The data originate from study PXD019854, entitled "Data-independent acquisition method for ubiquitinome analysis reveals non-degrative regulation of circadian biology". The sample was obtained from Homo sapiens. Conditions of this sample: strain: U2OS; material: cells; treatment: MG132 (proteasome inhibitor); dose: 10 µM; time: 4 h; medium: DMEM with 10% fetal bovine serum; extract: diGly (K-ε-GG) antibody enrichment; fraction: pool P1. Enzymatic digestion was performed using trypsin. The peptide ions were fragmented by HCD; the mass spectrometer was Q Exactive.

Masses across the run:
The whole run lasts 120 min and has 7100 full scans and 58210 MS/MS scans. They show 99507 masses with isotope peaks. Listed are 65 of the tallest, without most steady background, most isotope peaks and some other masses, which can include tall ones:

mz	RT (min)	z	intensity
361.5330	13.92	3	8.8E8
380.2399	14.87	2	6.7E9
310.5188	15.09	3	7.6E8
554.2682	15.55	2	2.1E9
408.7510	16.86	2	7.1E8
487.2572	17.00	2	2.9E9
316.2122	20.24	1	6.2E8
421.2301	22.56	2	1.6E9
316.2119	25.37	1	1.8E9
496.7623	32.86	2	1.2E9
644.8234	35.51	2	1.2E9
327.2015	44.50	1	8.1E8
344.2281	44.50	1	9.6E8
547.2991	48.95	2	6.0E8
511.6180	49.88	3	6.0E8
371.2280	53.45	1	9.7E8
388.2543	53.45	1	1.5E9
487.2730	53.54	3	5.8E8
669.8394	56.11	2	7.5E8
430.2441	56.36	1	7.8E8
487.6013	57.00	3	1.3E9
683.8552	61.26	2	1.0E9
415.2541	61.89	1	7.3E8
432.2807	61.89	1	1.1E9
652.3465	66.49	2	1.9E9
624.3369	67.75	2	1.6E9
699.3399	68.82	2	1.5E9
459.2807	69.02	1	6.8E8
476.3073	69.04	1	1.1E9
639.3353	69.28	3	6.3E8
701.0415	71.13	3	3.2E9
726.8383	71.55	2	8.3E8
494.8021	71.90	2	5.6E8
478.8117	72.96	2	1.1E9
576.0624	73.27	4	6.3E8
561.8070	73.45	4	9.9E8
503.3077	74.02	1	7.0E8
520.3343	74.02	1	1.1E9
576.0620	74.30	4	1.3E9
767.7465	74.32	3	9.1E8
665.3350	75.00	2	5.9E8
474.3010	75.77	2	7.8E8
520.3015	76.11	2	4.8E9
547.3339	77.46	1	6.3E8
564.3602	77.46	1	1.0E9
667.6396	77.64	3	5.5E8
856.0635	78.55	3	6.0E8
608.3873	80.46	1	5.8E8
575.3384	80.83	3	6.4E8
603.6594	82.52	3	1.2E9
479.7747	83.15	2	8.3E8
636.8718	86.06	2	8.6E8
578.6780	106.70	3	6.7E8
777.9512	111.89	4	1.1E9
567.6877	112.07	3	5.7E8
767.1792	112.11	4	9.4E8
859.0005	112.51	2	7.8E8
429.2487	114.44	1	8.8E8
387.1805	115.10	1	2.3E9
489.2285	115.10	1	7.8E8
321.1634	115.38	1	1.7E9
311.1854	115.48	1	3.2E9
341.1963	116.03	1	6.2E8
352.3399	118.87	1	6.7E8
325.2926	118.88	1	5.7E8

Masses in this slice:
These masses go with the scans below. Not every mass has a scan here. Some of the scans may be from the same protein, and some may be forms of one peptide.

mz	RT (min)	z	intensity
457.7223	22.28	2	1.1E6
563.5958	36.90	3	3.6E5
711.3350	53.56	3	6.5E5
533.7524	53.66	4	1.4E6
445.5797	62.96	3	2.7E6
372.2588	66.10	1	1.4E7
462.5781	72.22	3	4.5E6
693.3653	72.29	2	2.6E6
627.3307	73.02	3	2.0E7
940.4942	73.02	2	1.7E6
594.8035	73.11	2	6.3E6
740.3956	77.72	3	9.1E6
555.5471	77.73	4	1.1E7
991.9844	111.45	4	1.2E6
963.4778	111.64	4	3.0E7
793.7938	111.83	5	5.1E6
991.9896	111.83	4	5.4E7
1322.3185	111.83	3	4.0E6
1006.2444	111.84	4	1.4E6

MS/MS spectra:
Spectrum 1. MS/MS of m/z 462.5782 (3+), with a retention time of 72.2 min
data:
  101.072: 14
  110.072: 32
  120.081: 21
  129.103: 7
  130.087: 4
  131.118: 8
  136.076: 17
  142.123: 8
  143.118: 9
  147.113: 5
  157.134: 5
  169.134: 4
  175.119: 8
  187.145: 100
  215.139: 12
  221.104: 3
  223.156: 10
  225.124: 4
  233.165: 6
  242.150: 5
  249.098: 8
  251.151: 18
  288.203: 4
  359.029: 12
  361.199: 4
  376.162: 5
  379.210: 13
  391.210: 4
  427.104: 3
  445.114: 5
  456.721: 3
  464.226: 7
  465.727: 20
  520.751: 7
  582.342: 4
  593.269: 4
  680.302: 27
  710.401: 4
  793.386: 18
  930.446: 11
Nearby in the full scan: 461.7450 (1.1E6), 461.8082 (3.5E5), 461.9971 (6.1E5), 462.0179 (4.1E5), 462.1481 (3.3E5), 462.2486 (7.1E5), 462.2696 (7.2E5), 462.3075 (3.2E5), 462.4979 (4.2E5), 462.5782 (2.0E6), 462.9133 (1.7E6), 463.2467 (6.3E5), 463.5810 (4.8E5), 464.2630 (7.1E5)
Peaks accounted for:
ion	m/z
y1 +R	175.119
y3 +AW(+31.99)	464.226
y4 +E	593.269
y5 +S	680.302
y6 +L	793.386
y7 +H	930.446
y7^2	465.727
b2 +TI	215.139
y2-NH3	376.162
y7-H2O^2	456.721
y8-H2O^2	520.751
a2	187.145
int HL-CO	223.156
int LQ	242.150
int HL	251.151
int LQH	379.210
immonium Q	101.072
immonium H	110.072
Assignment: TILQHLSEAW(+31.99)R - fairly confident

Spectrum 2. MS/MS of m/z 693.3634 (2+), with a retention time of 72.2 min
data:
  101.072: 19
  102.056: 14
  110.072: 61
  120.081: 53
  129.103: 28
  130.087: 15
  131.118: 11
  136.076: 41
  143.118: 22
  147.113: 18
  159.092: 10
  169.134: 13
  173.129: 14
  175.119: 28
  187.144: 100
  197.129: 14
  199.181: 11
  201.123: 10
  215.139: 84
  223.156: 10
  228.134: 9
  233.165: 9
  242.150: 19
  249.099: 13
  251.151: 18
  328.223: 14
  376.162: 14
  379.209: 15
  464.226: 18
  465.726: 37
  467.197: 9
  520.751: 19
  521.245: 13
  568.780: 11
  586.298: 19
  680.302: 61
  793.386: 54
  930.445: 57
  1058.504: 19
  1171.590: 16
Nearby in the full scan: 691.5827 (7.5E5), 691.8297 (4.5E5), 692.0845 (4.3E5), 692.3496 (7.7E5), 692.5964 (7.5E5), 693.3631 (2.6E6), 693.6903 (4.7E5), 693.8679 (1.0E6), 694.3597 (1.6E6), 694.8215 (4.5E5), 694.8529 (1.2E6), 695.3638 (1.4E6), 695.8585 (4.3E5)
Same neutral mass as scan 1, in a different charge state and at about the same time. Recurring here: that scan's b2, y1, y3, y5, y6, y7 and y7^2.
Peaks accounted for:
ion	m/z
y1 +R	175.119
y3 +AW(+31.99)	464.226
y5 +SE	680.302
y6 +L	793.386
y7 +H	930.445
y7^2	465.726
y8 +Q	1058.504
y9 +L	1171.590
y9^2	586.298
b2 +TI	215.139
b3 +L	328.223
y2-NH3	376.162
y8-H2O^2	520.751
y8-NH3^2	521.245
b2-H2O	197.129
a2	187.144
int LS-CO	173.129
int LS	201.123
int HL-CO	223.156
int LQ	242.150
int HL	251.151
int LQH	379.209
immonium Q	101.072
immonium E	102.056
immonium H	110.072
immonium W	159.092
Assignment: TILQHLSEAW(+31.99)R - fairly confident

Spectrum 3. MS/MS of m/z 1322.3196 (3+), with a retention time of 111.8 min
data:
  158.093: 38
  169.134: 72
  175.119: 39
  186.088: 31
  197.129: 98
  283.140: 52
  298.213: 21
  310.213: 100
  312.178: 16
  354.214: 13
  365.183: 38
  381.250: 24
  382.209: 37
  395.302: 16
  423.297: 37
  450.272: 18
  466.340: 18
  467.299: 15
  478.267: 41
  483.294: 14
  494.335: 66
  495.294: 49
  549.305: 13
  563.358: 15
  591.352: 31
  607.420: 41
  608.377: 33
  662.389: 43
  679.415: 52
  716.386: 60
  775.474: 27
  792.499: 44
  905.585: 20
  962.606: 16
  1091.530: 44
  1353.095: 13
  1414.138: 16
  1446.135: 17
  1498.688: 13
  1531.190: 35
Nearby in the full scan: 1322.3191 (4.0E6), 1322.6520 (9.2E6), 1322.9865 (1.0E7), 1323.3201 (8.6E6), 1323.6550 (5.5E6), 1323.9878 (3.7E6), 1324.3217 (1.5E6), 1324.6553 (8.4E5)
Peaks accounted for:
ion	m/z
y1 +R	175.119
y2 +H	312.178
y5 +QYL	716.386
y8 +PYD	1091.530
b2 +NA	186.088
b3 +P	283.140
b4 +V	382.209
b5 +L	495.294
b6 +L	608.377
b7 +A	679.415
b8 +L	792.499
b9 +L	905.585
b10 +G	962.606
b4-NH3	365.183
b5-NH3	478.267
b6-NH3	591.352
b7-NH3	662.389
b8-NH3	775.474
a2	158.093
a4	354.214
a5	467.299
int PV-CO	169.134
int PV	197.129
int LLA	298.213
int PVL	310.213
int APVL	381.250
int PVLL	423.297
int PVLLA	494.335
int PVLLAL	607.420
Assignment: NAPVLLALLGIWYINC(+57.02)FGC(+57.02)ETHAM(+15.99)LPYDQYLHR - fairly confident

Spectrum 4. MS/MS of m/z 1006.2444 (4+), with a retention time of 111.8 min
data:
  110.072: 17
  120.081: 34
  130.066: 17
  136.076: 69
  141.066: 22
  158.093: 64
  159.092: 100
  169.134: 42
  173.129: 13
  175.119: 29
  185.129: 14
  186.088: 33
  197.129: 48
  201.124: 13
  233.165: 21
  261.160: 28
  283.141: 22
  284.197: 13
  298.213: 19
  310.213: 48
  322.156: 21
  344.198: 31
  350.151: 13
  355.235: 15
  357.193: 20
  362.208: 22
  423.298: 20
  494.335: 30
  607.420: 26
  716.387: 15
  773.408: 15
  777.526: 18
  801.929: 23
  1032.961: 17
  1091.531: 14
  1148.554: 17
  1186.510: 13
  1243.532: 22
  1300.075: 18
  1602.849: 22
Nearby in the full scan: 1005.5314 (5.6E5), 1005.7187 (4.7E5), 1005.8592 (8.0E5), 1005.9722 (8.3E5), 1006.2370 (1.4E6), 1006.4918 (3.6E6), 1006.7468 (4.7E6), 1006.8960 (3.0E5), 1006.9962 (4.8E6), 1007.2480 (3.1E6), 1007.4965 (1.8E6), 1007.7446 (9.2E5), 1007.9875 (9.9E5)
Peaks accounted for:
ion	m/z
y1 +R	175.119
y5	716.387
y8 +PYD	1091.531
b2 +NA	186.088
b3 +P	283.141
a2	158.093
int LLG	284.197
int LLA	298.213
int PVL	310.213
int ALLG	355.235
int GIW	357.193
int PVLL	423.298
int PVLLA	494.335
int PVLLAL	607.420
immonium H	110.072
immonium F	120.081
immonium Y	136.076
immonium W	159.092
Assignment: NAPVLLALLGIWYINC(+57.02)FGC(+57.02)ETH(+57.02)AM(+15.99)LPYDQYLHR - doubtful / NAPVLLALLGIWYINC(+57.02)FGC(+57.02)ETHAM(+15.99)LPYDQYLH(+57.02)R - doubtful

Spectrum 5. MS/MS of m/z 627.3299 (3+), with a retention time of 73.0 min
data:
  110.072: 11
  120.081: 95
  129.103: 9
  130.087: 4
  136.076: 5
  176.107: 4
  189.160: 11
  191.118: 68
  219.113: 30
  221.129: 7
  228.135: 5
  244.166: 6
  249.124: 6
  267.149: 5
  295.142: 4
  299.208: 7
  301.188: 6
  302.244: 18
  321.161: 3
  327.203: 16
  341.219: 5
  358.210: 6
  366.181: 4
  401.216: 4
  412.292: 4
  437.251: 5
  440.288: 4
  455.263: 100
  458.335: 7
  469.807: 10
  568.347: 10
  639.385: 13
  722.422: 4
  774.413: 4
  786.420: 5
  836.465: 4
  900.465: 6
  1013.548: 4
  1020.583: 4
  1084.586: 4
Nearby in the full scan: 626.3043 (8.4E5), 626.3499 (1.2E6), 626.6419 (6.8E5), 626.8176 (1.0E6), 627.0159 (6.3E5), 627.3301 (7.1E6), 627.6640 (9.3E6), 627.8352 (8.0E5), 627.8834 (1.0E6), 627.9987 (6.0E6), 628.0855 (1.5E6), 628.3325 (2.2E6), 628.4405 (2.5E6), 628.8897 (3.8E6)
Peaks accounted for:
ion	m/z
y2 +PK	244.166
y3 +G	301.188
y4 +G	358.210
y5 +P	455.263
y5^2	228.135
y6 +I	568.347
y7 +A	639.385
y8 +M(+15.99)	786.420
y9 +N	900.465
y10 +L	1013.548
y11 +A	1084.586
b2 +AF	219.113
b3 +F	366.181
y1-H2O	129.103
y1-NH3	130.087
y8-CH4SO	722.422
y9-CH4SO	836.465
y11-CH4SO	1020.583
a2	191.118
int FT-CO	221.129
int FT	249.124
int SK(+114.04)A	401.216
immonium F	120.081
Assignment: AFFTSK(+114.04)ALNM(+15.99)AIPGGPK - confident

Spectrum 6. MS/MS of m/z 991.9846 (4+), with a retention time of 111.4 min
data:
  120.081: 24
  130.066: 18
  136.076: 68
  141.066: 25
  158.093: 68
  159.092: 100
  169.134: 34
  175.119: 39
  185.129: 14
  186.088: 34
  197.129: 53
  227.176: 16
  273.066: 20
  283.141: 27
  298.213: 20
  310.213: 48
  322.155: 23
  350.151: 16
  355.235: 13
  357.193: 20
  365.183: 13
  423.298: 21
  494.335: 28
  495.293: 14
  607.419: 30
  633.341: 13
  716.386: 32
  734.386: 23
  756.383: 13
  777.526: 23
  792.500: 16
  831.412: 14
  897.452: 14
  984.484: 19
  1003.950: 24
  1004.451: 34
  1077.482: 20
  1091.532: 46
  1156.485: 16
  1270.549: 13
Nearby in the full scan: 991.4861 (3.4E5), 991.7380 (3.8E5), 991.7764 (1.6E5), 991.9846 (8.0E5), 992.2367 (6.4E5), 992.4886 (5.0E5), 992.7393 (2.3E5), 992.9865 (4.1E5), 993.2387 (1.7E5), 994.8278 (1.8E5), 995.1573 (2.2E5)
Same neutral mass as scan 3, in a different charge state and at about the same time. Recurring here: scan 3's b2, b3, b5, b8, y1, y5 and y8.
Peaks accounted for:
ion	m/z
y1 +R	175.119
y5	716.386
y6 +D	831.412
y8 +PY	1091.532
y16^2	1003.950
y17^2 +F	1077.482
b2 +NA	186.088
b3 +P	283.141
b5 +VL	495.293
b8 +LAL	792.500
b4-NH3	365.183
a2	158.093
int PV-CO	169.134
int LA	185.129
int PV	197.129
int LL	227.176
int LLA	298.213
int PVL	310.213
int WY-CO	322.155
int WY	350.151
int ALLG	355.235
int GIW	357.193
int PVLL	423.298
int PVLLA	494.335
int PVLLAL	607.419
immonium F	120.081
immonium Y	136.076
immonium W	159.092
y16^2 iso1	1004.451
Assignment: NAPVLLALLGIWYINC(+57.02)FGC(+57.02)ETHAM(+15.99)LPYDQYLHR - fairly confident

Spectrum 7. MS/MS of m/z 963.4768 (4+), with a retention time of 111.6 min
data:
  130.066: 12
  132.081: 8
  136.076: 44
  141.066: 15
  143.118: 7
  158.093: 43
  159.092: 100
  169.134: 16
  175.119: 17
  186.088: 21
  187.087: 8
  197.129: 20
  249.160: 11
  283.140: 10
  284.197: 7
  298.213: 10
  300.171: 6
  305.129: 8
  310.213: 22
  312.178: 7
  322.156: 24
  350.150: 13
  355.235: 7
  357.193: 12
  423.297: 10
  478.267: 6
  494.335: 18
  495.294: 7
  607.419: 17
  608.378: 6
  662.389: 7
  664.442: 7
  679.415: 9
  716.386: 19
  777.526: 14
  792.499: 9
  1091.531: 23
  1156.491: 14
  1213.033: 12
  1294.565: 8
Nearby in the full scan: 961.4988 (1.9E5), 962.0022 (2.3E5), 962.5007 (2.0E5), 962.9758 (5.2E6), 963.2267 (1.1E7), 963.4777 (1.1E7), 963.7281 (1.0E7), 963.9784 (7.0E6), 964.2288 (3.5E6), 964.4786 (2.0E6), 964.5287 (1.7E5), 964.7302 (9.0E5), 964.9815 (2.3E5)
Relative to scan 6, the neutral mass is about 114.03 Da lighter. Recurring here: scan 6's y1, y5 and y8.
Peaks accounted for:
ion	m/z
y1 +R	175.119
y2 +H	312.178
y5 +QYL	716.386
y8 +PYD	1091.531
b5	494.335
y1-NH3	158.093
int PV-CO	169.134
int PV	197.129
int LLG	284.197
int LLA	298.213
int IW	300.171
int PVL	310.213
int WY-CO	322.156
int WY	350.150
int ALLG	355.235
int GIW	357.193
int PVLL	423.297
int PVLLAL	607.419
immonium Y	136.076
immonium W	159.092
Assignment: APVLLALLGIWYINC(+57.02)FGC(+57.02)ETHAM(+15.99)LPYDQYLHR - tentative

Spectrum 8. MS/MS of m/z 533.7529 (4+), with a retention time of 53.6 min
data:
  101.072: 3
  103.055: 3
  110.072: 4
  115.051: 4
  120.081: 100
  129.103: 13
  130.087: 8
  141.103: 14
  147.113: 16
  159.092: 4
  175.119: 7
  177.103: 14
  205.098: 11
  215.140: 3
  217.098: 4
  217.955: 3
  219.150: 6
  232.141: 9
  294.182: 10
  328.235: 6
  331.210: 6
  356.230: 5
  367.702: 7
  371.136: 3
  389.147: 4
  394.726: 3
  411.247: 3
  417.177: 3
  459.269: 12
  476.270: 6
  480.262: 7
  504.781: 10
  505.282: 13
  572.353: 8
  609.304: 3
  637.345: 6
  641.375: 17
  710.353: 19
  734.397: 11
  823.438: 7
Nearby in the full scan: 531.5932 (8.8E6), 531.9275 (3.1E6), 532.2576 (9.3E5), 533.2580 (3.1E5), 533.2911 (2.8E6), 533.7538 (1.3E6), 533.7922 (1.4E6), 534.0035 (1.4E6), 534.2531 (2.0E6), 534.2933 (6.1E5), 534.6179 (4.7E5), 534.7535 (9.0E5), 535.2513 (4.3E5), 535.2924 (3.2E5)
Peaks accounted for:
ion	m/z
y1 +R	175.119
y3 +HV	411.247
y5 +PE	637.345
y6 +P	734.397
y6^2	367.702
b2 +FG	205.098
a2	177.103
immonium Q	101.072
immonium H	110.072
immonium F	120.081
Assignment: FGFVDAQK(+114.04)EDM(+15.99)PPEHVR - fairly confident

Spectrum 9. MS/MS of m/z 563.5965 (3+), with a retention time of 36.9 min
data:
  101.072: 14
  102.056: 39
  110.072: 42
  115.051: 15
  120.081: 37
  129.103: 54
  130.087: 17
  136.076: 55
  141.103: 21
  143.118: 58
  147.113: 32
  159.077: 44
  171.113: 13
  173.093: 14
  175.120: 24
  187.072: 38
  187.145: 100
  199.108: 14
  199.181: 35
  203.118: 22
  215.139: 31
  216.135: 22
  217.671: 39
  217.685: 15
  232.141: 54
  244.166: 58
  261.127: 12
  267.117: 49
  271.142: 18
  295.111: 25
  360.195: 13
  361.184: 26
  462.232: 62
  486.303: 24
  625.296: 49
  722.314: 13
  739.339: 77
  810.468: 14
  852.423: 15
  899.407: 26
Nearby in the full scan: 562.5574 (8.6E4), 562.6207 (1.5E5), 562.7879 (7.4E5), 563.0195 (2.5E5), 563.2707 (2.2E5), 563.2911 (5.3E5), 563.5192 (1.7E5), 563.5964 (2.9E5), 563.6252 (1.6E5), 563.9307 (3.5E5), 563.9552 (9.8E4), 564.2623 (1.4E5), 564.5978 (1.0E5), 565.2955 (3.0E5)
Peaks accounted for:
ion	m/z
y1 +R	175.120
y2 +G	232.141
y3 +E	361.184
y4 +T	462.232
y5 +Y	625.296
y6 +N	739.339
y7 +I	852.423
b2 +M(+15.99)F	295.111
y6-NH3	722.314
a2	267.117
immonium E	102.056
immonium F	120.081
immonium Y	136.076
Assignment: M(+15.99)FNGEK(+114.04)INYTEGR - confident

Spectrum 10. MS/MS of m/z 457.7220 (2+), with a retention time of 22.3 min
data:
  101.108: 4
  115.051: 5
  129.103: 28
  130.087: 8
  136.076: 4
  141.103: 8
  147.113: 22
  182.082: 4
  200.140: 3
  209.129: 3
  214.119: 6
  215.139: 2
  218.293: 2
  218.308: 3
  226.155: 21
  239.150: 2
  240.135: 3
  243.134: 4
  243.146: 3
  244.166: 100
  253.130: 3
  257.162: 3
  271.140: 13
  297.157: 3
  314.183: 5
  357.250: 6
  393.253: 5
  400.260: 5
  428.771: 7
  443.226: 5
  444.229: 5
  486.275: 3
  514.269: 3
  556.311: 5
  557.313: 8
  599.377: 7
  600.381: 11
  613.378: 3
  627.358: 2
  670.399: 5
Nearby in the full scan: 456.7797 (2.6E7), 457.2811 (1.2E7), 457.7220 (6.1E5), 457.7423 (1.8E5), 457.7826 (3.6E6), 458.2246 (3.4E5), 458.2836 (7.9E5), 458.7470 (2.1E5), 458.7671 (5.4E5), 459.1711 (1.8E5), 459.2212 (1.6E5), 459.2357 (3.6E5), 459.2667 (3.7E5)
Peaks accounted for: -
Assignment: none found

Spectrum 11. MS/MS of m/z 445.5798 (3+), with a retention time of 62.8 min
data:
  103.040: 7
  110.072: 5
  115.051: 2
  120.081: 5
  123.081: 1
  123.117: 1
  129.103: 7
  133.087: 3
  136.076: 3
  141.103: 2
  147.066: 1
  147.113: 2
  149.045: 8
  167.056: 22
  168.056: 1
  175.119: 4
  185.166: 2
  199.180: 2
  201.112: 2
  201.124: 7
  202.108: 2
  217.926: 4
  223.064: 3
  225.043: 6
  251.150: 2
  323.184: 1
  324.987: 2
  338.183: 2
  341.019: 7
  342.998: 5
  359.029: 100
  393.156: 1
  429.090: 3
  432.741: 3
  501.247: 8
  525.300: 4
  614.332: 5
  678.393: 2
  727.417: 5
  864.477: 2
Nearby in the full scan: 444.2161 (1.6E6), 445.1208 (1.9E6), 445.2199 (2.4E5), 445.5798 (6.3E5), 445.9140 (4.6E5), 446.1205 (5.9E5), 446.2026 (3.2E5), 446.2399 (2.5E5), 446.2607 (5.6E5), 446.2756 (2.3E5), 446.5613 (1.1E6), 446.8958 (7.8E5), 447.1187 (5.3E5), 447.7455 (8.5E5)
Peaks accounted for:
ion	m/z
y1 +R	175.119
y2 +Y	338.183
y3 +Y	501.247
y4 +I	614.332
y5 +L	727.417
y6 +H	864.477
y6^2	432.741
a2	201.124
immonium H	110.072
immonium Y	136.076
Assignment: DLK(+114.04)HLIYYR - confident

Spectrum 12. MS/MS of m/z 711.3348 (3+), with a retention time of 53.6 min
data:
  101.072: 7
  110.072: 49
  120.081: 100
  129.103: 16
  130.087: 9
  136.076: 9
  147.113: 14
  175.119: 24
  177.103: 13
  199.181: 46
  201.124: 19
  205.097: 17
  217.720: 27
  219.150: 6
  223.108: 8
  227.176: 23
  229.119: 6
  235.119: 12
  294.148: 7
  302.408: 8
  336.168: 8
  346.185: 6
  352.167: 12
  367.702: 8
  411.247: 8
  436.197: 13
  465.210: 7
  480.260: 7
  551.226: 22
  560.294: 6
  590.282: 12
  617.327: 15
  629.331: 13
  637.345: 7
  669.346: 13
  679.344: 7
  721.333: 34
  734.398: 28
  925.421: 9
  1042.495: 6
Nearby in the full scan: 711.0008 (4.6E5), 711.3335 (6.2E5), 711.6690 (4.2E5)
Same neutral mass as scan 8, at another charge and at about the same time. Recurring here: scan 8's b2, y1, y3, y5, y6 and y6^2.
Peaks accounted for:
ion	m/z
y1 +R	175.119
y3 +HV	411.247
y5 +PE	637.345
y6 +P	734.398
y6^2	367.702
b2 +FG	205.097
b3 +F	352.167
a2	177.103
immonium Q	101.072
immonium H	110.072
immonium F	120.081
Assignment: FGFVDAQK(+114.04)EDM(+15.99)PPEHVR - fairly confident

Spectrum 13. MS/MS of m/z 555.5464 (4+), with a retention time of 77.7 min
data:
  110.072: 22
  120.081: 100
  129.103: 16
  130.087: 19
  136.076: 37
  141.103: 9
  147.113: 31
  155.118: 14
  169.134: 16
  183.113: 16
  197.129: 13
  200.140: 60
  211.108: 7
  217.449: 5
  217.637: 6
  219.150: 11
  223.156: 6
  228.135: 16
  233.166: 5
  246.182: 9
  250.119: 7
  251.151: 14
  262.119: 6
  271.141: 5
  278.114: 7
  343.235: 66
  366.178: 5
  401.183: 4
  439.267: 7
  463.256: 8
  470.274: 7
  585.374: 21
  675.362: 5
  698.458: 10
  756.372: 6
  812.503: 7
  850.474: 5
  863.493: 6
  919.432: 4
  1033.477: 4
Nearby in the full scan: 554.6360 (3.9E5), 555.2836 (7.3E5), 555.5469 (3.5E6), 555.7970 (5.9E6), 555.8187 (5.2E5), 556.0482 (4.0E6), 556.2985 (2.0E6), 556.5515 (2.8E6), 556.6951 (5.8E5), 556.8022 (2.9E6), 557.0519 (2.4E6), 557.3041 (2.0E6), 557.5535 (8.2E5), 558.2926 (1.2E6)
Peaks accounted for:
ion	m/z
y1 +K	147.113
y2 +V	246.182
y3 +P	343.235
y4 +K(+114.04)	585.374
y5 +L	698.458
y6 +N	812.503
b2 +NL	228.135
y1-H2O	129.103
y1-NH3	130.087
b2-NH3	211.108
a2	200.140
int PV-CO	169.134
int PV	197.129
int LH-CO	223.156
int NY-CO	250.119
int LH	251.151
int NF	262.119
int NY	278.114
int HLD	366.178
int K(+114.04)PV	439.267
int NLK(+114.04)	470.274
immonium H	110.072
immonium F	120.081
immonium Y	136.076
Assignment: NLNYLHLDYNFNLK(+114.04)PVK - fairly confident

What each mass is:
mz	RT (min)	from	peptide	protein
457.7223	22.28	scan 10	unlabelled	-
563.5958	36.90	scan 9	M(+15.99)FNGEK(+114.04)INYTEGR	GPI
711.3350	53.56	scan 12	FGFVDAQK(+114.04)EDM(+15.99)PPEHVR	PRPF8
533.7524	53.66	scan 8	FGFVDAQK(+114.04)EDM(+15.99)PPEHVR	PRPF8
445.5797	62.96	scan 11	DLK(+114.04)HLIYYR	PRPF8
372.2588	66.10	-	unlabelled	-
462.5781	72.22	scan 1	TILQHLSEAW(+31.99)R	PRPF8
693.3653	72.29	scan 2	TILQHLSEAW(+31.99)R	PRPF8
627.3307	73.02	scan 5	AFFTSK(+114.04)ALNM(+15.99)AIPGGPK	PRPF8
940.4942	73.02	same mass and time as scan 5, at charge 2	AFFTSK(+114.04)ALNM(+15.99)AIPGGPK	PRPF8
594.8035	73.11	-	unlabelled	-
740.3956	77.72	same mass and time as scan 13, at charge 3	NLNYLHLDYNFNLK(+114.04)PVK	PRPF8
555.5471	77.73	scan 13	NLNYLHLDYNFNLK(+114.04)PVK	PRPF8
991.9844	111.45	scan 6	NAPVLLALLGIWYINC(+57.02)FGC(+57.02)ETHAM(+15.99)LPYDQYLHR	GPI
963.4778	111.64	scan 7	APVLLALLGIWYINC(+57.02)FGC(+57.02)ETHAM(+15.99)LPYDQYLHR (uncertain)	GPI, if the peptide is right
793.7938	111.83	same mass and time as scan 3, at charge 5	NAPVLLALLGIWYINC(+57.02)FGC(+57.02)ETHAM(+15.99)LPYDQYLHR	GPI
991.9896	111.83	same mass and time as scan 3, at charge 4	NAPVLLALLGIWYINC(+57.02)FGC(+57.02)ETHAM(+15.99)LPYDQYLHR	GPI
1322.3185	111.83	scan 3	NAPVLLALLGIWYINC(+57.02)FGC(+57.02)ETHAM(+15.99)LPYDQYLHR	GPI
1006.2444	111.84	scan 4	NAPVLLALLGIWYINC(+57.02)FGC(+57.02)ETH(+57.02)AM(+15.99)LPYDQYLHR (only a guess)	GPI, if the peptide is right

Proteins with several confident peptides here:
- Scans 1, 2, 5, 8, 11, 12 and 13: 5 peptides of Pre-mRNA-processing-splicing factor 8 (PRPF8, Q6P2Q9). These scans cover residues 51-67, 262-278, 512-528, 607-615 and 708-718 of its 2335 residues.
- Scans 3, 6 and 9: 2 peptides of Glucose-6-phosphate isomerase (GPI, P06744). These scans cover residues 84-96 and 315-347 of its 558 residues. Scans 4 and 7 may belong here too.